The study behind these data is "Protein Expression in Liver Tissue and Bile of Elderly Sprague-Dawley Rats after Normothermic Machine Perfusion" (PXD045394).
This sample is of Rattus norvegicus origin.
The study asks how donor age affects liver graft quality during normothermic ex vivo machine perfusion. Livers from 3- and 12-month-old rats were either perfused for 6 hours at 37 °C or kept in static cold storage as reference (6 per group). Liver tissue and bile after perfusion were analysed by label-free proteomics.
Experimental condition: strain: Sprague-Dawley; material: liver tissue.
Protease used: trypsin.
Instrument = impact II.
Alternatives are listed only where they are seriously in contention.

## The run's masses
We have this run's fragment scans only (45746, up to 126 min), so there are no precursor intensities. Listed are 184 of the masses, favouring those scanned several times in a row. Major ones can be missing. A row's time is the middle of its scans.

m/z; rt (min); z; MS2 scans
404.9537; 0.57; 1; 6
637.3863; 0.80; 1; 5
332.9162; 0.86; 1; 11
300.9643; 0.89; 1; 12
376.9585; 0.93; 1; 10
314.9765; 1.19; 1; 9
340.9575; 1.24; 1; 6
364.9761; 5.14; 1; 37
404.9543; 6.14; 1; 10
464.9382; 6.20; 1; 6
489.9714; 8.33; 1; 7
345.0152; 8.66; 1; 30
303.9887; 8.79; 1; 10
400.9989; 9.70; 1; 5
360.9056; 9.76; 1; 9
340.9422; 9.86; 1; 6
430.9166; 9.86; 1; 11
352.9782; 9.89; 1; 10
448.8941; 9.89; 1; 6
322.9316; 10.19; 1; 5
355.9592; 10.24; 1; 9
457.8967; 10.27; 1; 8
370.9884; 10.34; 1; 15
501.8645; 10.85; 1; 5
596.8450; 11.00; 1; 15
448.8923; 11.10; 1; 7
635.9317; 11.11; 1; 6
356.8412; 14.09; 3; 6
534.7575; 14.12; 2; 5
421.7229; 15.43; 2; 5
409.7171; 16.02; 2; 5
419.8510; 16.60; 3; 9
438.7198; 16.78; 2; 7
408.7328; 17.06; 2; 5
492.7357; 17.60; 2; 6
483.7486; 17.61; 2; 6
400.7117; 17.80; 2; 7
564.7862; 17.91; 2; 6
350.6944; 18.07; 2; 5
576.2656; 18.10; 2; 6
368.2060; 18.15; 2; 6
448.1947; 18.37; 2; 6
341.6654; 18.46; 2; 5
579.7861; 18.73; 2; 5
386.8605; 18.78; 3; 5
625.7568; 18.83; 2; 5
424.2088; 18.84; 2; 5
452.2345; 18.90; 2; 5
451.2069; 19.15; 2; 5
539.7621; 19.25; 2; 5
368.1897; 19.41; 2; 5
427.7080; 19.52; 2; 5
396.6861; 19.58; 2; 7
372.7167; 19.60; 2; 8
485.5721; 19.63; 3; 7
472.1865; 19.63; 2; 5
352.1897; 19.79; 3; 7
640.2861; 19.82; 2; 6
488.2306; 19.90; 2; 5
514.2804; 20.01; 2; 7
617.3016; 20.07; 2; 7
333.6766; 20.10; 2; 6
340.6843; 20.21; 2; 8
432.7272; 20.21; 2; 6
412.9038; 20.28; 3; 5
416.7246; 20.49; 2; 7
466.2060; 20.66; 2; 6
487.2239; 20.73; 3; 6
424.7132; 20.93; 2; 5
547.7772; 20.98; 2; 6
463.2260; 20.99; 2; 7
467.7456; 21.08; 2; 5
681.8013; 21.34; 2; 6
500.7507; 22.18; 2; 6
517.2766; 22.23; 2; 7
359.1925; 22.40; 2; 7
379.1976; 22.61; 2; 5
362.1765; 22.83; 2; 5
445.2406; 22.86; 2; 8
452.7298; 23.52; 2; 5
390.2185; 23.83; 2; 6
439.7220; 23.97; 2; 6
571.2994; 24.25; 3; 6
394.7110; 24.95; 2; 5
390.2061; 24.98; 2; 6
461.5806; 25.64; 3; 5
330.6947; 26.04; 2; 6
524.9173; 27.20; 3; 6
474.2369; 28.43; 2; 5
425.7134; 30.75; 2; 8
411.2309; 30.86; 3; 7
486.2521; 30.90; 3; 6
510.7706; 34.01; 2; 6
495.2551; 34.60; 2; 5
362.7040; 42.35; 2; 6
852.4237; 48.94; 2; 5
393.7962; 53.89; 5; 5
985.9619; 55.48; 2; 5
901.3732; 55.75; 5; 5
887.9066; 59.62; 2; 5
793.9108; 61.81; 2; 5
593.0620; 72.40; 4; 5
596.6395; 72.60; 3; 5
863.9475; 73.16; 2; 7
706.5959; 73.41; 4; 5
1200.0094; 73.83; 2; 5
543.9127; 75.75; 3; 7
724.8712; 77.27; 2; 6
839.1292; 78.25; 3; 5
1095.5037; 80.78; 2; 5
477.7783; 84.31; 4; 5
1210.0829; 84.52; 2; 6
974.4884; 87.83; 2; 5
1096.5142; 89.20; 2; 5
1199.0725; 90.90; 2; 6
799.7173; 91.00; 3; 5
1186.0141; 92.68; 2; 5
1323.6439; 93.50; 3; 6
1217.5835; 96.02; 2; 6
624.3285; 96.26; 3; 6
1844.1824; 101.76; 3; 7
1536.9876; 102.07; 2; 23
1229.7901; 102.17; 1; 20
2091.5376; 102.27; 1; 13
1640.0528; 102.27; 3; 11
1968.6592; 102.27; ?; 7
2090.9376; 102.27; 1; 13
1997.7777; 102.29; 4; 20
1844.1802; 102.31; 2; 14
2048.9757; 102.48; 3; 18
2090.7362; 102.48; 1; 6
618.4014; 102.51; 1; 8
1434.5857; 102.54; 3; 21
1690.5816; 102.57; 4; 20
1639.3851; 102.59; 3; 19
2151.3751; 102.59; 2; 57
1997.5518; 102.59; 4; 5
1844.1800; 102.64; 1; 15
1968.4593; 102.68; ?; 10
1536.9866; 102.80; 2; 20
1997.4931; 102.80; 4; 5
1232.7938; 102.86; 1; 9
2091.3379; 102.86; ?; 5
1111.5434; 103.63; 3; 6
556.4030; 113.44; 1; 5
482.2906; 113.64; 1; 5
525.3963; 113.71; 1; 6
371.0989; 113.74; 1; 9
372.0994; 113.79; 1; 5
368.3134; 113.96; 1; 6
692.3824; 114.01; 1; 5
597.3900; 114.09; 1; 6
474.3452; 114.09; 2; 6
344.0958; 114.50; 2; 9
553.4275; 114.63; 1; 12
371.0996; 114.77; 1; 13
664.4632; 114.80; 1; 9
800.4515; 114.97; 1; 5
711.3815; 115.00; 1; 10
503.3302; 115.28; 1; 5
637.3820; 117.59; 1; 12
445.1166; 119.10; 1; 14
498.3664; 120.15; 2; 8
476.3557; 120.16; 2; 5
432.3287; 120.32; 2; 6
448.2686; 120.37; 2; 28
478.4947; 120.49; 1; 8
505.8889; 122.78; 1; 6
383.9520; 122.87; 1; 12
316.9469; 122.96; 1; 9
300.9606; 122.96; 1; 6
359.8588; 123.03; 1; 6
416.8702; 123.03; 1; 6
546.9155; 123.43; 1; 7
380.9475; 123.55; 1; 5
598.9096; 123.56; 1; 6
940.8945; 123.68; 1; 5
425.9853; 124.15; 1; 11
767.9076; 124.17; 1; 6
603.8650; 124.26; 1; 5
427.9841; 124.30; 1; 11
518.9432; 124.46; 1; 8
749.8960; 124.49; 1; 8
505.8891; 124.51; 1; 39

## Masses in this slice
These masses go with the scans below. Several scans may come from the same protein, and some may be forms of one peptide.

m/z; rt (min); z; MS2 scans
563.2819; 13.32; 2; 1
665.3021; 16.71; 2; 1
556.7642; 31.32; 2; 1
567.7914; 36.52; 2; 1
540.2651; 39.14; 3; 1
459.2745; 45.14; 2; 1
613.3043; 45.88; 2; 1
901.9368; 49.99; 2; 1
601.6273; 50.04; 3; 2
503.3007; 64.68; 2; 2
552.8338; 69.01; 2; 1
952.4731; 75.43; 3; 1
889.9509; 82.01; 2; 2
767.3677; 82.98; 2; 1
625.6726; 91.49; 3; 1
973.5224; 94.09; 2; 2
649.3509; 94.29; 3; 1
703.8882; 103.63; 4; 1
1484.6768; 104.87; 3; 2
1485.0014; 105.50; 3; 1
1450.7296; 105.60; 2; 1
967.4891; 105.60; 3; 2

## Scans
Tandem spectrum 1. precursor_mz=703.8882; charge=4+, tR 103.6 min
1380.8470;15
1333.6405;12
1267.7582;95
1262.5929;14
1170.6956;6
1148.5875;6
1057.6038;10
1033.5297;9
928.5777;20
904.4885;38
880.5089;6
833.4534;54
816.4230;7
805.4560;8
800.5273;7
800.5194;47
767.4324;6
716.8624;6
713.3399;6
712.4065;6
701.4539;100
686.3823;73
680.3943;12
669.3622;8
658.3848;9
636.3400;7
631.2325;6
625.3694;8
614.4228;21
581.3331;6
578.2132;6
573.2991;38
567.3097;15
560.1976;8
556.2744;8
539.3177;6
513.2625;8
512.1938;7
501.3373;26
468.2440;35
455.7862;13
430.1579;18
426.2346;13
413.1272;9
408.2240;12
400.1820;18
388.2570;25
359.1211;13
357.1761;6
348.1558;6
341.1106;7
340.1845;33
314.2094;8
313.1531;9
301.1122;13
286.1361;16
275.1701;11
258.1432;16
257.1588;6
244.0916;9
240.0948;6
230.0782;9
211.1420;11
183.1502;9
Matched peaks:
- 183.1502: internal IP-CO
- 211.1420: internal IP
- 230.0782: internal ND
- 244.0916: internal EN
- 257.1588: y2-H2O
- 258.1432: y2-NH3
- 275.1701: y2
- 301.1122: internal NDA
- 313.1531: b3
- 340.1845: internal PLE
- 341.1106: internal END-H2O
- 348.1558: internal FAE
- 357.1761: internal EQV
- 359.1211: internal END
- 388.2570: y3
- 400.1820: internal NDAV
- 408.2240: b4-H2O
- 426.2346: b4
- 430.1579: internal AEND
- 455.7862: y8-H2O^2
- 468.2440: internal PLEQ
- 501.3373: y4
- 556.2744: b5-NH3
- 567.3097: internal PLEQV
- 573.2991: b5
- 614.4228: y5
- 625.3694: y11-H2O^2
- 669.3622: b6-NH3
- 686.3823: b6
- 701.4539: y6
- 800.5273: y7
- 805.4560: a7
- 816.4230: b7-NH3
- 833.4534: b7
- 904.4885: b8
- 928.5777: y8
- 1033.5297: b9
- 1170.6956: y10
- 1262.5929: b11
- 1267.7582: y11
- 1333.6405: b12
- 1380.8470: y12
Rank 1: NPTLFIFAENDAVIPLEQVSILIQK
Confidence: firm, 99%
From: Carboxymethylenebutenolidase homolog (Cmbl, Q7TP52)

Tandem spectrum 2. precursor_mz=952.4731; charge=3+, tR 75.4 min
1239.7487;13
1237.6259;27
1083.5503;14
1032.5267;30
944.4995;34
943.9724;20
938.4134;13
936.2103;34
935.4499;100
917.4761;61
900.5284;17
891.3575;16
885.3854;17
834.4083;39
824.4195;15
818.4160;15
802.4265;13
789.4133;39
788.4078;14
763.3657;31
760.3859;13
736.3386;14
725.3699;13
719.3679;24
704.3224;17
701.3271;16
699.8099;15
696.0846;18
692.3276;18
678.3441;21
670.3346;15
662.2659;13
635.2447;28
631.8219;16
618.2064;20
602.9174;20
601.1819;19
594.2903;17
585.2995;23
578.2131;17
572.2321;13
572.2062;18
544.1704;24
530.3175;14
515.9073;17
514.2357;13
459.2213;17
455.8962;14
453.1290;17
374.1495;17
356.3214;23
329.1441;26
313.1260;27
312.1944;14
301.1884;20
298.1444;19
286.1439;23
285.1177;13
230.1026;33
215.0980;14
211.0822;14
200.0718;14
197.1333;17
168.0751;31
Matched peaks:
- 459.2213: y10-H2O^2
- 692.3276: y7
- 701.3271: b13-H2O^2
- 763.3657: y8
- 818.4160: b7
- 834.4083: y9
- 917.4761: b8
- 935.4499: y10
- 1032.5267: b9
Rank 1: SRQDLFAVDTQTGSITSLTAAGSAGSWK
Confidence: good, 90%
From: Acylamino-acid-releasing enzyme (Apeh, P13676)

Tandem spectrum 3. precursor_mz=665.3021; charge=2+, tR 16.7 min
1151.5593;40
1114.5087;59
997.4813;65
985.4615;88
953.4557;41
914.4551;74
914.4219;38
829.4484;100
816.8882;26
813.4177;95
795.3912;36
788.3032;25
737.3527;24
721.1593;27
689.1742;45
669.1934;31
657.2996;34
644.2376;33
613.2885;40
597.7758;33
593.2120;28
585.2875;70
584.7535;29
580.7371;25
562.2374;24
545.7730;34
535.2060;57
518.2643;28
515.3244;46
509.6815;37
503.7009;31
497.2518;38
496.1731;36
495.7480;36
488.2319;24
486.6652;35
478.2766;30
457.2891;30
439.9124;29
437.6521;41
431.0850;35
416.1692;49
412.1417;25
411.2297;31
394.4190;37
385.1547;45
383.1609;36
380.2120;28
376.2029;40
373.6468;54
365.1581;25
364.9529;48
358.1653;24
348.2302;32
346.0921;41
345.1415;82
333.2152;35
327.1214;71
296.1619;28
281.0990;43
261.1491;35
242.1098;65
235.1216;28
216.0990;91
Matched peaks:
- 216.0990: b2
- 345.1415: b3
- 914.4219: y8
- 985.4615: y9
- 1114.5087: y10
Rank 1: SQEAEAEPSEPR
Confidence: good, 90%
From: Mannosidase beta like (Manbal, A0A8I5ZL12)

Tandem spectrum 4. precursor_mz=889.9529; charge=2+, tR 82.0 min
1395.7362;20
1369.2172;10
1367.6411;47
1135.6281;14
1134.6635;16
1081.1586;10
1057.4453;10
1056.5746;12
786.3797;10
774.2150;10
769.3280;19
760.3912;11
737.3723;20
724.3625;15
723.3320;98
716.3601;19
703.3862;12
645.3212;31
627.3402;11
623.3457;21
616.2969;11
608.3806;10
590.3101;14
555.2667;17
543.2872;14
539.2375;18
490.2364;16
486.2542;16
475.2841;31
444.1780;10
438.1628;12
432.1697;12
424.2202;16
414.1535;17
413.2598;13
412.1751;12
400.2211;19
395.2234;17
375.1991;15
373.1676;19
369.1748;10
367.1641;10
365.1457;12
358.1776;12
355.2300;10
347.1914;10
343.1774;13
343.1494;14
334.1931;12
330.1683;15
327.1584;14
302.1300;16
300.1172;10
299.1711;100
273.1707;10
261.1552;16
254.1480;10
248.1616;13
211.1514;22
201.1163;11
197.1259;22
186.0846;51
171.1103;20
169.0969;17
Matched peaks:
- 186.0846: b2
- 261.1552: y2
- 299.1711: b3
- 300.1172: internal DPS
- 395.2234: b4-NH3
- 424.2202: y3
- 539.2375: y4
- 645.3212: internal PLTFAD
- 723.3320: y6
- 1056.5746: b10
- 1135.6281: b11-H2O
- 1367.6411: y12
Rank 1: QGLLPLTFADPSDYNK
Confidence: good, 90%
From: Aconitate hydratase, mitochondrial (Aco2, Q9ER34)

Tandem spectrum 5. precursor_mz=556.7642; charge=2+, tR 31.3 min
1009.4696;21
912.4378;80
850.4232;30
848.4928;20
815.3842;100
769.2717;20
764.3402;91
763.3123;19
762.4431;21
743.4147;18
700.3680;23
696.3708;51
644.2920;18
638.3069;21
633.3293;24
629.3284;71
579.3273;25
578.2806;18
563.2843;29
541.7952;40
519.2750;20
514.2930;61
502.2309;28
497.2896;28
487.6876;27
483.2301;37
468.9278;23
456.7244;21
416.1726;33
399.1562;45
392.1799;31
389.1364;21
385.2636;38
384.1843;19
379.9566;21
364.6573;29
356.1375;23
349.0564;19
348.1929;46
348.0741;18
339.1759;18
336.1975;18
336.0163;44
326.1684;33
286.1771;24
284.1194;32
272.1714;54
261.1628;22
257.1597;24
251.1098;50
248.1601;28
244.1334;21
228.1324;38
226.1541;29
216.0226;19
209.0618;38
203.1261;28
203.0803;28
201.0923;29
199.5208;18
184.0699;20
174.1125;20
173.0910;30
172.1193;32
Matched peaks:
- 173.0910: a2
- 272.1714: y2
- 456.7244: y8^2
- 483.2301: y9-H2O^2
- 514.2930: y4
- 629.3284: y5
- 700.3680: y6
- 815.3842: y7
- 912.4378: y8
Rank 1: EAPDADELPR
Confidence: firm, 99%
From: Aconitate hydratase, mitochondrial (Aco2, Q9ER34)

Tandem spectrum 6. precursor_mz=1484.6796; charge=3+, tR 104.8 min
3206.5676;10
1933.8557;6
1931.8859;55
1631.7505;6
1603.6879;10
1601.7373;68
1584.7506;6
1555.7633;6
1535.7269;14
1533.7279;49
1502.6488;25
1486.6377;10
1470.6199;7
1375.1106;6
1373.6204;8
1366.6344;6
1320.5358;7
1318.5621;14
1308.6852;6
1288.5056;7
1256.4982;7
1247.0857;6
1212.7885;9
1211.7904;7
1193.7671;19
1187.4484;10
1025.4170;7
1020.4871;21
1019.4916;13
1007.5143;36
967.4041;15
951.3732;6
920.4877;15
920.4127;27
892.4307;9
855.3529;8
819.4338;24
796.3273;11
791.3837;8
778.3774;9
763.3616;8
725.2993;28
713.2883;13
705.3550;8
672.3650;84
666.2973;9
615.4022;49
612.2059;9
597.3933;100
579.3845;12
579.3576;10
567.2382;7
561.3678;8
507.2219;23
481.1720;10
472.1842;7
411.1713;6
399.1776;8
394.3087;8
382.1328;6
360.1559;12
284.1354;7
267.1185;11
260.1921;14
Matched peaks:
- 260.1921: y2
- 267.1185: a2
- 284.1354: internal PW
- 360.1559: internal DMI
- 481.1720: b4
- 507.2219: internal PDFF
- 612.2059: b5
- 672.3650: y5
- 725.2993: b6
- 796.3273: b7
- 819.4338: y6
- 920.4877: y7
- 967.4041: b9
- 1007.5143: y8
- 1288.5056: b12
- 1502.6488: b14
- 1533.7279: y13
- 1601.7373: b15
- 1631.7505: y14-NH3
- 1931.8859: y16
Rank 1: YMADMIAGNGYTTIVPDFFVGQEPWDPAGDWSTFPEWLK
Confidence: good, 90%
From: Carboxymethylenebutenolidase homolog (Cmbl, Q7TP52)

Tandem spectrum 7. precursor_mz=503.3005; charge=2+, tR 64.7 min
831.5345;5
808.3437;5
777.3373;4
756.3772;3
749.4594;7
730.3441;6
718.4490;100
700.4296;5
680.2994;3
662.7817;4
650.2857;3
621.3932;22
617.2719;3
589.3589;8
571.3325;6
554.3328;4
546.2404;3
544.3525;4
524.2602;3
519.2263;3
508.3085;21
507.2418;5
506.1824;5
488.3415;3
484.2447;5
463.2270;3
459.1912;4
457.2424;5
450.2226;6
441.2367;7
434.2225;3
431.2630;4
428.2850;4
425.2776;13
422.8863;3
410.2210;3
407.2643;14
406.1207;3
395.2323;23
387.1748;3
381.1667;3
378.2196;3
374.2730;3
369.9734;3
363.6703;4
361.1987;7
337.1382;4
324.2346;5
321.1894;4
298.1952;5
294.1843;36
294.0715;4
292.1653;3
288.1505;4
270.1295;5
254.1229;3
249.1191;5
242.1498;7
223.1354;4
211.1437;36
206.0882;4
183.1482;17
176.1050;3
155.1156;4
Matched peaks:
- 183.1482: internal LP-CO
- 211.1437: internal LP
- 288.1505: b3
- 294.1843: y2
- 395.2323: y3
- 407.2643: y7-H2O^2
- 425.2776: internal PIIT
- 508.3085: y4
- 621.3932: y5
- 700.4296: y6-H2O
- 718.4490: y6
- 831.5345: y7
Rank 1: SSLPIITFK
Confidence: firm, 99%
From: Cathepsin D (Ctsd, A6HY44)

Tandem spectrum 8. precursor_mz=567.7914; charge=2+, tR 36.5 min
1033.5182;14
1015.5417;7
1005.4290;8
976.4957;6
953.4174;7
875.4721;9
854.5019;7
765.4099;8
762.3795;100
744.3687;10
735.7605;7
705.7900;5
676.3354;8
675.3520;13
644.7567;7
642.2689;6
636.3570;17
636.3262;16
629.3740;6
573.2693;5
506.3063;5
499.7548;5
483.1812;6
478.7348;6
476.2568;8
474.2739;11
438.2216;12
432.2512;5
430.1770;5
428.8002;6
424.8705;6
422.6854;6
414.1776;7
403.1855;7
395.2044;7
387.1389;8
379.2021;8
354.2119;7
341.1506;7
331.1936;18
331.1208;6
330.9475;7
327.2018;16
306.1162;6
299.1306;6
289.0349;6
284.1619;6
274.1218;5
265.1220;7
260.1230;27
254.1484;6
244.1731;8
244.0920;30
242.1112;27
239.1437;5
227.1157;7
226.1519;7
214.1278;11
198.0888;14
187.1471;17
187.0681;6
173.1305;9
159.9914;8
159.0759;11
Matched peaks:
- 159.0759: b2
- 242.1112: b3-H2O
- 260.1230: b3
- 331.1936: y3
- 432.2512: y4
- 675.3520: y6
- 744.3687: y7-H2O
- 762.3795: y7
- 875.4721: y8
- 976.4957: y9
- 1033.5182: y10
Rank 1: TGTLSGWTSPK
Confidence: firm, 99%
From: Aconitate hydratase, mitochondrial (Aco2, Q9ER34)

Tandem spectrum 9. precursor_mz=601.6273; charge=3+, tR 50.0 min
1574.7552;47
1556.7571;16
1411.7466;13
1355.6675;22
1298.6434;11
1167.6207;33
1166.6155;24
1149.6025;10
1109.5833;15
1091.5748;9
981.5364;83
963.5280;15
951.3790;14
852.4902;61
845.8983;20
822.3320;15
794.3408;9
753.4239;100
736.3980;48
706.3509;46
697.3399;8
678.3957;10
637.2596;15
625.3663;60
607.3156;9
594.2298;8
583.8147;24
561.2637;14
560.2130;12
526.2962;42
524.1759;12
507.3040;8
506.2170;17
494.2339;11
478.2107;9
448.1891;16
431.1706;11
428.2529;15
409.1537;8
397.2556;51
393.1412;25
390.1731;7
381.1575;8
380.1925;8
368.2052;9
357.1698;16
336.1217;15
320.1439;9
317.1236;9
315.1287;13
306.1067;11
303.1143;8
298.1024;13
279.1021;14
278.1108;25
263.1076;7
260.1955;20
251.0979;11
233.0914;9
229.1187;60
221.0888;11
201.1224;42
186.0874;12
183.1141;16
Matched peaks:
- 186.0874: internal GQ
- 201.1224: a2
- 229.1187: b2
- 260.1955: y2
- 278.1108: internal YGG
- 315.1287: internal GQE
- 368.2052: y6-H2O^2
- 380.1925: internal EHI
- 393.1412: internal DYGG
- 397.2556: y3
- 409.1537: internal YGGM
- 494.2339: internal QVEH
- 506.2170: b5
- 526.2962: y4
- 583.8147: y10^2
- 625.3663: y5
- 637.2596: b6
- 697.3399: y13-H2O^2
- 706.3509: y13^2
- 736.3980: y6-NH3
- 753.4239: y6
- 822.3320: b8
- 852.4902: y7
- 951.3790: b9
- 963.5280: y8-H2O
- 981.5364: y8
- 1091.5748: y9-H2O
- 1109.5833: y9
- 1149.6025: y10-NH3
- 1166.6155: y10
- 1167.6207: y10+i
- 1556.7571: y14-H2O
- 1574.7552: y14
Rank 1: LDYGGMGQEVQVEHIK
Confidence: firm, 99%
From: Carboxymethylenebutenolidase homolog (Cmbl, Q7TP52)

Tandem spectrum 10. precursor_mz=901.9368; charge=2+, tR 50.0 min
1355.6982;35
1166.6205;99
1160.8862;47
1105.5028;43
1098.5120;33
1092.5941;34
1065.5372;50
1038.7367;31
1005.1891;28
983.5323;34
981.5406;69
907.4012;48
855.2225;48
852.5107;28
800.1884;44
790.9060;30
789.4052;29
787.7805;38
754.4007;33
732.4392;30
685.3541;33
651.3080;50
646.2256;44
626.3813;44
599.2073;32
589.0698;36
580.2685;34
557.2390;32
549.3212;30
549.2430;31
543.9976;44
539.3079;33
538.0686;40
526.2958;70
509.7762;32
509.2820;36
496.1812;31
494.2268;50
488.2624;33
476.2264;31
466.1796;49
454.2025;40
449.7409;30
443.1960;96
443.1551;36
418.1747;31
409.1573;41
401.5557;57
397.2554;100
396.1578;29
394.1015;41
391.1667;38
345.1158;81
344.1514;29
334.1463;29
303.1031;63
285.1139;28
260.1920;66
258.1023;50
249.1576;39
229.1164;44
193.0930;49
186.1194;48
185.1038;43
Same neutral mass as scan 9, at another charge and at about the same time. The peaks in common include that scan's b2, y2, y3, y4, y8 and y10.
Matched peaks:
- 229.1164: b2
- 260.1920: y2
- 397.2554: y3
- 526.2958: y4
- 852.5107: y7
- 981.5406: y8
- 1166.6205: y10
Rank 1: LDYGGMGQEVQVEHIK
Confidence: good, 90%
From: Carboxymethylenebutenolidase homolog (Cmbl, Q7TP52)

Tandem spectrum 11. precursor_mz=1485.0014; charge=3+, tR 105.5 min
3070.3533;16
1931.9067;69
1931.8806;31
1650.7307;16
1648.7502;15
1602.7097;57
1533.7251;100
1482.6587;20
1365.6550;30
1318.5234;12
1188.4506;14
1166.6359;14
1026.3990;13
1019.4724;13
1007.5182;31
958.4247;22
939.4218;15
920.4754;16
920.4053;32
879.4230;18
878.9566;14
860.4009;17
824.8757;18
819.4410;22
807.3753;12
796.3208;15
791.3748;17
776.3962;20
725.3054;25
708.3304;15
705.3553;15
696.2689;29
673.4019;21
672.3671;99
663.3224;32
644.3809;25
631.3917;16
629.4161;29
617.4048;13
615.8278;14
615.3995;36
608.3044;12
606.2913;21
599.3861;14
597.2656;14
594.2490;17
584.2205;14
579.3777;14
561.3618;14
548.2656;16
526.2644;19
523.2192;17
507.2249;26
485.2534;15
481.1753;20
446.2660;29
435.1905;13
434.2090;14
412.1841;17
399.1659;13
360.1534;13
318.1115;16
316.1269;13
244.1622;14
Compared with scan 6, this peptide measures about 0.97 Da heavier. Recurring here: scan 6's b6, b7, y5, y6, y7, y8, y13 and y16. Moved by the same mass: scan 6's b15 to 1602.7097.
Matched peaks:
- 318.1115: internal MAD
- 360.1534: internal PDF
- 399.1659: internal PWD
- 446.2660: y3
- 481.1753: b4
- 507.2249: internal PDFF
- 526.2644: internal PEWL
- 606.2913: internal PDFFV
- 672.3671: y5
- 725.3054: b6
- 796.3208: b7
- 819.4410: y6
- 824.8757: y14^2
- 920.4754: y7
- 1007.5182: y8
- 1188.4506: b11
- 1365.6550: y11
- 1533.7251: y13
- 1602.7097: b15
- 1648.7502: y14
- 1931.9067: y16
- 3070.3533: b28-H2O
Rank 1: YMADMIAGN[Deamidated]GYTTIVPDFFVGQEPWDPAGDWSTFPEWLK
Confidence: good, 85%
From: Carboxymethylenebutenolidase homolog (Cmbl, Q7TP52)

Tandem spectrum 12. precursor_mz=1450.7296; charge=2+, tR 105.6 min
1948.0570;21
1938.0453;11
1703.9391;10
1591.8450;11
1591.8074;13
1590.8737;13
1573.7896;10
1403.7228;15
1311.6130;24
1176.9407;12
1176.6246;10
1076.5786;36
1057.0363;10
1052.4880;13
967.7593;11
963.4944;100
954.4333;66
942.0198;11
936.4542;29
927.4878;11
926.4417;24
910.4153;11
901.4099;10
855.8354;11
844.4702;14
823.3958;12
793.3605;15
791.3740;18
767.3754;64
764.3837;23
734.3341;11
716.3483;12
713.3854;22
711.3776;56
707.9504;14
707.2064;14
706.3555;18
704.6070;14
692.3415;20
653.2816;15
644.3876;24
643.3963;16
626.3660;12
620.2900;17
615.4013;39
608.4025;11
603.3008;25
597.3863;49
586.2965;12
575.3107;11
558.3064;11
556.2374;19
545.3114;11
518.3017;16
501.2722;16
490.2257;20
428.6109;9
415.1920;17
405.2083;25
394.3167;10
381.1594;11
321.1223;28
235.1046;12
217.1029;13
Matched peaks:
- 235.1046: a2
- 415.1920: b4-H2O
- 490.2257: internal FDNL
- 716.3483: b7-H2O
- 767.3754: y6
- 791.3740: b8
- 926.4417: a9
- 954.4333: b9
- 963.4944: y8
- 1076.5786: y9
- 1403.7228: y12
Rank 1: FDGILGMGYPFISVNNVLPVFDNLMK
Confidence: tentative, 60%
From: Cathepsin D (Ctsd, A6HY44), if the peptide is right

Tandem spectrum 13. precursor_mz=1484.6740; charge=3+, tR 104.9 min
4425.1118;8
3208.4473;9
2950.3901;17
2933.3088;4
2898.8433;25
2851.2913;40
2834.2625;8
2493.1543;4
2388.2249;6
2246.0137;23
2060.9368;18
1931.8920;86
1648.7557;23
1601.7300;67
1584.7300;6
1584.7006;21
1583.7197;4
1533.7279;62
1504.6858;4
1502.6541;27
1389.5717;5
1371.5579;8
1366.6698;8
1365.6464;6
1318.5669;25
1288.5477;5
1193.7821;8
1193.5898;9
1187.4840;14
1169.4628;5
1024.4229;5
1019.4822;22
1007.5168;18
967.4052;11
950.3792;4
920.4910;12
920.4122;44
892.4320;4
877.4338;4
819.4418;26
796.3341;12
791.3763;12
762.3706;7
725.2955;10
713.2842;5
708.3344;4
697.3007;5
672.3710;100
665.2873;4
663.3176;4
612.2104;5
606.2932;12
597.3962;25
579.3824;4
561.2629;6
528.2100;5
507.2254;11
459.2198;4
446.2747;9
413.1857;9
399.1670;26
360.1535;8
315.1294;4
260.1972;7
Same precursor as scan 6 and at about the same time. Shared peaks include scan 6's b15, y2, y5, y6, y7, y8, y13 and y16.
Matched peaks:
- 260.1972: y2
- 315.1294: internal GQE
- 360.1535: internal PDF
- 399.1670: internal PWD
- 446.2747: y3
- 459.2198: internal VPDF
- 507.2254: internal PDFF
- 528.2100: internal EPWD
- 606.2932: internal PDFFV
- 612.2104: b5
- 672.3710: y5
- 697.3007: a6
- 725.2955: b6
- 796.3341: b7
- 819.4418: y6
- 920.4910: y7
- 950.3792: b9-NH3
- 967.4052: b9
- 1007.5168: y8
- 1024.4229: b10
- 1169.4628: b11-H2O
- 1187.4840: b11
- 1193.5898: y9
- 1288.5477: b12
- 1365.6464: y11
- 1371.5579: b13-H2O
- 1389.5717: b13
- 1502.6541: b14
- 1533.7279: y13
- 1583.7197: b15-H2O
- 1584.7006: b15-NH3
- 1584.7300: b15-H2O+i
- 1601.7300: b15
- 1648.7557: y14
- 1931.8920: y16
- 2060.9368: y17
- 2246.0137: y19
- 2834.2625: y24-NH3
- 2851.2913: y24
- 2933.3088: y25-NH3
- 2950.3901: y25
Rank 1: YMADMIAGNGYTTIVPDFFVGQEPWDPAGDWSTFPEWLK
Confidence: firm, 99%
From: Carboxymethylenebutenolidase homolog (Cmbl, Q7TP52)

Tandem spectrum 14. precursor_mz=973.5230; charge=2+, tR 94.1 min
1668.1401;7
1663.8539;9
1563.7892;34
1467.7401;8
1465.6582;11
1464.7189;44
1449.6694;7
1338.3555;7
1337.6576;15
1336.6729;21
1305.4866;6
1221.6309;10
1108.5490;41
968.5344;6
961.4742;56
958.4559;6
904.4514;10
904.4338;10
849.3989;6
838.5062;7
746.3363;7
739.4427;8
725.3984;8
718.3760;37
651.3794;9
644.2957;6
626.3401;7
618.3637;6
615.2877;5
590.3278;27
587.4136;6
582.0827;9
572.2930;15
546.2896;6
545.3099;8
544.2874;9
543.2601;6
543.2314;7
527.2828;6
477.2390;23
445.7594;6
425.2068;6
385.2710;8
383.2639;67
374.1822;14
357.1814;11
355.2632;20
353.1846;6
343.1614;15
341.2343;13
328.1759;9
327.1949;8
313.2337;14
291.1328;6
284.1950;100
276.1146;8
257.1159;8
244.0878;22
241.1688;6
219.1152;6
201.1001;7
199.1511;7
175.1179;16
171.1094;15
Matched peaks:
- 171.1094: b2
- 175.1179: y1
- 284.1950: b3
- 343.1614: internal VQD
- 383.2639: b4
- 477.2390: y4
- 590.3278: y5
- 718.3760: y6
- 838.5062: b8
- 904.4514: y7
- 961.4742: y8
- 968.5344: b9-NH3
- 1108.5490: y9
- 1221.6309: y10
- 1336.6729: y11
- 1464.7189: y12
- 1563.7892: y13
Rank 1: AVIVVQDIFGWQLSNTR
Confidence: firm, 99%
From: Carboxymethylenebutenolidase homolog (Cmbl, Q7TP52)

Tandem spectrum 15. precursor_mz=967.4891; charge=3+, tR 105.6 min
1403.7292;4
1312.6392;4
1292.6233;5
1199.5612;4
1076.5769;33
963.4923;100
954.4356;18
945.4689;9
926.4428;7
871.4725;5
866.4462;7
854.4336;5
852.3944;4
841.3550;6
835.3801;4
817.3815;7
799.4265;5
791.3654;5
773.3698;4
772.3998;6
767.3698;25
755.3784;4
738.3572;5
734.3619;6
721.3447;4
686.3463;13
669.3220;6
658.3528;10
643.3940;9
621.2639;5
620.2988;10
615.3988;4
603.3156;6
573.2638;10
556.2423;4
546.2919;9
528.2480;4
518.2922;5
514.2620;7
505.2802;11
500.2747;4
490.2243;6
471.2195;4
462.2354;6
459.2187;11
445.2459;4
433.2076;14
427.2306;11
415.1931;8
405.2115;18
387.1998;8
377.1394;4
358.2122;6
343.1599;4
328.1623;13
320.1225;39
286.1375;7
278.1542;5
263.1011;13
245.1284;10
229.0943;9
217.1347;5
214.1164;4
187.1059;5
Matched peaks:
- 187.1059: internal SV
- 214.1164: internal VN
- 217.1347: internal PF-CO
- 229.0943: internal NN
- 245.1284: internal PF
- 263.1011: b2
- 278.1542: y2
- 286.1375: internal DGI
- 320.1225: b3
- 328.1623: internal VNN
- 343.1599: internal DNL
- 358.2122: internal PFI
- 405.2115: a4
- 415.1931: b4-H2O
- 427.2306: internal VNNV
- 433.2076: b4
- 445.2459: internal PFIS
- 459.2187: internal PVFD
- 490.2243: internal FDNL
- 505.2802: y4
- 518.2922: a5
- 546.2919: b5
- 573.2638: internal PVFDN
- 603.3156: b6
- 620.2988: y5
- 658.3528: internal PFISVN
- 686.3463: internal PVFDNL
- 734.3619: b7
- 767.3698: y6
- 773.3698: b8-H2O
- 791.3654: b8
- 866.4462: y7
- 926.4428: a9
- 945.4689: y8-H2O
- 954.4356: b9
- 963.4923: y8
- 1076.5769: y9
- 1403.7292: y12
Rank 1: FDGILGMGYPFISVNNVLPVFDNLMK
Confidence: firm, 99%
From: Cathepsin D (Ctsd, A6HY44)

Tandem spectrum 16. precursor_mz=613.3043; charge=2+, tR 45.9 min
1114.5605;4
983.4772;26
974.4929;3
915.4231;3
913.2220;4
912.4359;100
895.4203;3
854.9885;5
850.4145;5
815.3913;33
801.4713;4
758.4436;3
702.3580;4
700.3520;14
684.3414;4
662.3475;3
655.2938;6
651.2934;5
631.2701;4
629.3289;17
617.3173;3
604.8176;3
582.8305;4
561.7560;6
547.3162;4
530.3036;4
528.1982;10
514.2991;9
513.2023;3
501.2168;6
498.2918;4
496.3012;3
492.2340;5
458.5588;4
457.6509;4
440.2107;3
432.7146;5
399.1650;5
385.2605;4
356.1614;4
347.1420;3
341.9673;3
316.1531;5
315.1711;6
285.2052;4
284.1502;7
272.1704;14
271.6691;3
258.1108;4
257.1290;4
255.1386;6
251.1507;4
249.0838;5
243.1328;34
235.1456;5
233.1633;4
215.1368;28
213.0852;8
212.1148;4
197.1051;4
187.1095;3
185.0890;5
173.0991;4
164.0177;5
Relative to scan 5, the neutral mass is about 113.08 Da heavier. The peaks in common include that scan's y2, y4, y5, y6, y7 and y8.
Matched peaks:
- 213.0852: internal PD
- 215.1368: a2
- 243.1328: b2
- 272.1704: y2
- 315.1711: y5^2
- 385.2605: y3
- 492.2340: y9^2
- 514.2991: y4
- 629.3289: y5
- 700.3520: y6
- 815.3913: y7
- 895.4203: y8-NH3
- 912.4359: y8
- 983.4772: y9
Rank 1: LEAPDADELPR
Confidence: firm, 99%
From: Aconitate hydratase, mitochondrial (Aco2, Q9ER34)

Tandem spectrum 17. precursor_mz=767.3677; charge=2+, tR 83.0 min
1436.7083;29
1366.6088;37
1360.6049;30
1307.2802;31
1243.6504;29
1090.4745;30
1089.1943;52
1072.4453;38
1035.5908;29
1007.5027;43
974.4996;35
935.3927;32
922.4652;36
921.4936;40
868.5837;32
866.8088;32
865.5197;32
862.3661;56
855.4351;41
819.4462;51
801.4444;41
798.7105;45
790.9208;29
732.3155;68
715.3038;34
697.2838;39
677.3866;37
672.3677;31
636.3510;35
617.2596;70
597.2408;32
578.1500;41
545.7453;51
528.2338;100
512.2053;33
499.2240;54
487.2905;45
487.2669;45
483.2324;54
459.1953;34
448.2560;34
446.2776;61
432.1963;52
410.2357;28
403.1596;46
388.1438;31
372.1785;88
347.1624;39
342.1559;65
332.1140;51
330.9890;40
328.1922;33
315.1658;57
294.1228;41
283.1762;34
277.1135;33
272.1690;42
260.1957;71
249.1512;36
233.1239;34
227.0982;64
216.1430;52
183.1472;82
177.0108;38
Relative to scan 13, the neutral mass is about 2918.28 Da lighter. The peaks in common include scan 13's y2, y3, y5, y6 and y8.
Matched peaks:
- 260.1957: y2
- 446.2776: y3
- 672.3677: y5
- 697.2838: b7-H2O
- 715.3038: b7
- 801.4444: y6-H2O
- 819.4462: y6
- 862.3661: b8
- 1007.5027: y8
- 1436.7083: y12
Rank 1: PAGDWSTFPEWLK
Confidence: firm, 98%
From: Carboxymethylenebutenolidase homolog (Cmbl, Q7TP52)

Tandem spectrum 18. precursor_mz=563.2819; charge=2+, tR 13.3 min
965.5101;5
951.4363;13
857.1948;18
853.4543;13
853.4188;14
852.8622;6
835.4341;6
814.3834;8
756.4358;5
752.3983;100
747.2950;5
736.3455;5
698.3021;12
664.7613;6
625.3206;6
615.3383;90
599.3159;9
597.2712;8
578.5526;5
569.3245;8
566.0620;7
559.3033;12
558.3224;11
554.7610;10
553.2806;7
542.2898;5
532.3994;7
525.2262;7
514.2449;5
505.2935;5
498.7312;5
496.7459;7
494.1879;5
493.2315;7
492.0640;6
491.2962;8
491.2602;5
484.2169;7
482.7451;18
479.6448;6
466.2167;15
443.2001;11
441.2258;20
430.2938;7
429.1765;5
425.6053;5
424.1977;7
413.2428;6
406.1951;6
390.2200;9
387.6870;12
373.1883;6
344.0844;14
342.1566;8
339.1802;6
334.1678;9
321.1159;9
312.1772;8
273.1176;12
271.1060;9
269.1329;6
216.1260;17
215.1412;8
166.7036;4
Matched peaks:
- 273.1176: b3
- 312.1772: y2
- 342.1566: internal HGF
- 424.1977: internal GQTH
- 441.2258: internal HGFV
- 482.7451: y8-NH3^2
- 491.2602: y8^2
- 554.7610: precursor-NH3^2
- 558.3224: y4
- 615.3383: y5
- 698.3021: b7-NH3
- 752.3983: y6
- 814.3834: b8
- 835.4341: y7-H2O
- 853.4543: y7
- 951.4363: b9
Rank 1: SGQTHGFVHR
Confidence: firm, 99%
From: Carboxymethylenebutenolidase homolog (Cmbl, Q7TP52)

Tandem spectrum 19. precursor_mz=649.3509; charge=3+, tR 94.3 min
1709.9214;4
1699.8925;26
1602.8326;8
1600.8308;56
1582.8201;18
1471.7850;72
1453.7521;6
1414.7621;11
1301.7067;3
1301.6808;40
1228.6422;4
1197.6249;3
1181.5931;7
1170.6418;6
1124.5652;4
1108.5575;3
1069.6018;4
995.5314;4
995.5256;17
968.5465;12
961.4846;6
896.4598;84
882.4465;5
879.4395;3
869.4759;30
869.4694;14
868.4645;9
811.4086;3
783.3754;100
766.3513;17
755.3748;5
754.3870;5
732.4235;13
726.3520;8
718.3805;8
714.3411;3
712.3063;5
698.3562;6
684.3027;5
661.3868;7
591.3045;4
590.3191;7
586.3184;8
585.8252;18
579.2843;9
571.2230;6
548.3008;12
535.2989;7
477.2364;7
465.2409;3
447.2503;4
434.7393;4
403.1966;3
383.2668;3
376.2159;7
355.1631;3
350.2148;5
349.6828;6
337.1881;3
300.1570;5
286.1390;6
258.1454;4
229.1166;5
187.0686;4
The same neutral mass as scan 14, at another charge and at about the same time. Recurring here: that scan's b4, y4, y5, y6, y8 and y9.
Matched peaks:
- 383.2668: b4
- 477.2364: y4
- 590.3191: y5
- 718.3805: y6
- 961.4846: y8
- 968.5465: b9-NH3
- 1108.5575: y9
Rank 1: AVIVVQDIFGWQLSNTR
Confidence: good, 90%
From: Carboxymethylenebutenolidase homolog (Cmbl, Q7TP52)
Likely also present: VIHDNFGIVEGLMTTVHAITATQK (4+), giving b3 350.2148, y3 376.2159, b4 465.2409, y5 548.3008, b5 579.2843, y6 661.3868, b6 726.3520, y7 732.4235, b7 783.3754, y8 869.4759, b8 896.4598, b9 995.5256, y10 1069.6018, b10 1124.5652, y11 1170.6418, b11 1181.5931, y12 1301.6808, y13 1414.7621, y14 1471.7850, y15 1600.8308, y16 1699.8925

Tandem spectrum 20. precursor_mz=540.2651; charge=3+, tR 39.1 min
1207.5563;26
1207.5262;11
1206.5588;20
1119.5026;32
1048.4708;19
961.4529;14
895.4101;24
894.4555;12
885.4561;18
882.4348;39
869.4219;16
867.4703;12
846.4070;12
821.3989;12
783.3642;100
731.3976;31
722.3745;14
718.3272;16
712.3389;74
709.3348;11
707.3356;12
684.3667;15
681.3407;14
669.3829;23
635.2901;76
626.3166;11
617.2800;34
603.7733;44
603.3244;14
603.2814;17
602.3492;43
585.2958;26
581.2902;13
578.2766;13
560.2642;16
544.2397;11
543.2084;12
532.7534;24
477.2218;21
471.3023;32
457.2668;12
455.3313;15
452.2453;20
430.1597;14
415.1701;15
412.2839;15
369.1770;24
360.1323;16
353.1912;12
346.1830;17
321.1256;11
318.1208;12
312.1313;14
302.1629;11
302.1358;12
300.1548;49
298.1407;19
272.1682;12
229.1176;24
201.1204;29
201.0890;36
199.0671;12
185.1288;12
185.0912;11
Matched peaks:
- 185.1288: b2
- 300.1548: b3
- 471.3023: y4
- 560.2642: y10^2
- 602.3492: y5
- 603.7733: y11^2
- 731.3976: y6
- 846.4070: y7
- 961.4529: y8
- 1048.4708: y9
- 1119.5026: y10
- 1206.5588: y11
- 1207.5563: y11+i
Rank 1: ALDISASDDEMARPK
Confidence: good, 90%
From: Acylamino-acid-releasing enzyme (Apeh, P13676)

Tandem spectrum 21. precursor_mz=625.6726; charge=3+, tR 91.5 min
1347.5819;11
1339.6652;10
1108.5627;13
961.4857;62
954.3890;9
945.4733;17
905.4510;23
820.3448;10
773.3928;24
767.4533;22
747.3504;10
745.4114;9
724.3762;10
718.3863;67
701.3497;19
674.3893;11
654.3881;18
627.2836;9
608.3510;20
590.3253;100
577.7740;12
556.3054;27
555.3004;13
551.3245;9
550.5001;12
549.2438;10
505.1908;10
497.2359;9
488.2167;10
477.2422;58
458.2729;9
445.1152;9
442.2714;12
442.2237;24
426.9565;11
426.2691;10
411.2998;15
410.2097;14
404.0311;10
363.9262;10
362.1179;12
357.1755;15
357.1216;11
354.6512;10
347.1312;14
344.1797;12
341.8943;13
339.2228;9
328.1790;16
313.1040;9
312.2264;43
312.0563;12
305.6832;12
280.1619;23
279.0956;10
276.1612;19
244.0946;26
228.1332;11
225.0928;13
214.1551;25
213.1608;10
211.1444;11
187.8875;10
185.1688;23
Against scan 19, this peptide measures about 71.03 Da lighter. The peaks in common include that scan's y4, y5, y6, y8 and y9. Moved by the same mass: that scan's b4 to 312.2264 (b3 here).
Matched peaks:
- 213.1608: b2
- 228.1332: internal VQ
- 244.0946: internal QD
- 276.1612: y2
- 312.2264: b3
- 357.1755: internal QDI
- 411.2998: b4
- 477.2422: y4
- 590.3253: y5
- 654.3881: b6
- 701.3497: y6-NH3
- 718.3863: y6
- 767.4533: b7
- 773.3928: y13-H2O^2
- 961.4857: y8
- 1108.5627: y9
Rank 1: VIVVQDIFGWQLSNTR
Confidence: firm, 99%
From: Carboxymethylenebutenolidase homolog (Cmbl, Q7TP52)

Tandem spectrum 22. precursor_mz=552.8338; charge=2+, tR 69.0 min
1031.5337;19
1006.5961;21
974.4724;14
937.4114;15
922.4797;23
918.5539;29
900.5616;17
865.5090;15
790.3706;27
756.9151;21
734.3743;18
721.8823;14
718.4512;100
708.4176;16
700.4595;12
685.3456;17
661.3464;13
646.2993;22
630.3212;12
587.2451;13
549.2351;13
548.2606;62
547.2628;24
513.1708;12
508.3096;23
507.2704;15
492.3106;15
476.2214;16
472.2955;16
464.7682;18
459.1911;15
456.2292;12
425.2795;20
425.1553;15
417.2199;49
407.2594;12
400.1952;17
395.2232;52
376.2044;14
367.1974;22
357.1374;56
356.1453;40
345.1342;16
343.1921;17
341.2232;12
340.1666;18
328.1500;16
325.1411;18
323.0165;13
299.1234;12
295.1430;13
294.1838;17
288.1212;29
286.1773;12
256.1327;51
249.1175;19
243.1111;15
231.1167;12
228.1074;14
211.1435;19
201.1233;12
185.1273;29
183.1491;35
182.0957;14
Compared with scan 7, this peptide measures about 99.07 Da heavier. Shared peaks include scan 7's y2, y3, y4 and y6.
Matched peaks:
- 256.1327: b3-H2O
- 294.1838: y2
- 395.2232: y3
- 407.2594: y7-H2O^2
- 508.3096: y4
- 718.4512: y6
- 900.5616: y8-H2O
- 918.5539: y8
Rank 1: VSSLPIITFK
Confidence: firm, 99%
From: Cathepsin D (Ctsd, A6HY44)

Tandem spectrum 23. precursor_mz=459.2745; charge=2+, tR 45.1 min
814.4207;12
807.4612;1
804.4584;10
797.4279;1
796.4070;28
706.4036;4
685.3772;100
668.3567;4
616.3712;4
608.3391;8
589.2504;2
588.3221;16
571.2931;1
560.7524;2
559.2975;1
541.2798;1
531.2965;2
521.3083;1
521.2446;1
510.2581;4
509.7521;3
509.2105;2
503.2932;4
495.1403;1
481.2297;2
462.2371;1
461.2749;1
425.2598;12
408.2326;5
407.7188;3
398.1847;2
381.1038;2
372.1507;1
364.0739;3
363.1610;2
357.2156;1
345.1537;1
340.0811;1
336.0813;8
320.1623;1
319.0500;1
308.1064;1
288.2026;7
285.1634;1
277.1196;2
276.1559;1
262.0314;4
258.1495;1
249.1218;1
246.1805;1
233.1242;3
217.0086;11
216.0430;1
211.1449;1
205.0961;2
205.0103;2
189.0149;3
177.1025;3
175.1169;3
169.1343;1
Matched peaks:
- 211.1449: b2
- 246.1805: y2
- 461.2749: y4
- 608.3391: y5
- 804.4584: y7
Rank 1: LPVFNTVK
Confidence: fair, 75%
From: Succinate--CoA ligase [ADP/GDP-forming] subunit alpha, mitochondrial (Suclg1, P13086), if the peptide is right

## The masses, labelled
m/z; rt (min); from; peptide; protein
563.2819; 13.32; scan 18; SGQTHGFVHR; Cmbl
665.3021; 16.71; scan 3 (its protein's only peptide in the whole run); SQEAEAEPSEPR; Manbal (rests on one peptide)
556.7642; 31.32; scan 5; EAPDADELPR; Aco2
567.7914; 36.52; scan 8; TGTLSGWTSPK; Aco2
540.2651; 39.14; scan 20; ALDISASDDEMARPK; Apeh
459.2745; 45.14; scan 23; LPVFNTVK (uncertain); Suclg1, if the peptide is right
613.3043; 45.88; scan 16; LEAPDADELPR; Aco2
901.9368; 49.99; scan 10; LDYGGMGQEVQVEHIK; Cmbl
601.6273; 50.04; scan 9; LDYGGMGQEVQVEHIK; Cmbl
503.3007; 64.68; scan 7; SSLPIITFK; Ctsd
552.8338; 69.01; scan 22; VSSLPIITFK; Ctsd
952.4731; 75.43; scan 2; SRQDLFAVDTQTGSITSLTAAGSAGSWK; Apeh
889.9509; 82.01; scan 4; QGLLPLTFADPSDYNK; Aco2
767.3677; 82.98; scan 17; PAGDWSTFPEWLK; Cmbl
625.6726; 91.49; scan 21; VIVVQDIFGWQLSNTR; Cmbl
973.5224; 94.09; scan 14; AVIVVQDIFGWQLSNTR; Cmbl
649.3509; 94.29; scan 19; AVIVVQDIFGWQLSNTR; Cmbl
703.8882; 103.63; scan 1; NPTLFIFAENDAVIPLEQVSILIQK; Cmbl
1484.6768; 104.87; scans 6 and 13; YMADMIAGNGYTTIVPDFFVGQEPWDPAGDWSTFPEWLK; Cmbl
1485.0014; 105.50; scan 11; YMADMIAGN[Deamidated]GYTTIVPDFFVGQEPWDPAGDWSTFPEWLK; Cmbl
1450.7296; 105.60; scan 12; FDGILGMGYPFISVNNVLPVFDNLMK (uncertain); Ctsd, if the peptide is right
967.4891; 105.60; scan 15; FDGILGMGYPFISVNNVLPVFDNLMK; Ctsd

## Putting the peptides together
- Scans 1, 6, 9, 10, 11, 13, 14, 17, 18, 19 and 21: 7 peptides of Carboxymethylenebutenolidase homolog (Cmbl, Q7TP52). These scans cover residues 16-31, 44-99, 169-193 and 208-217 of its 245 residues.
- Scans 2 and 20: 2 peptides of Acylamino-acid-releasing enzyme (Apeh, P13676). These scans cover residues 181-195 and 384-411 of its 732 residues.
- Scans 4, 5, 8 and 16: 4 peptides of Aconitate hydratase, mitochondrial (Aco2, Q9ER34). These scans cover residues 235-245, 524-534 and 702-717 of its 780 residues.
- Scans 7, 15 and 22: 3 peptides of Cathepsin D (Ctsd, A6HY44). These scans cover residues 190-215 and 327-336 of its 407 residues. Scan 12 may belong here too.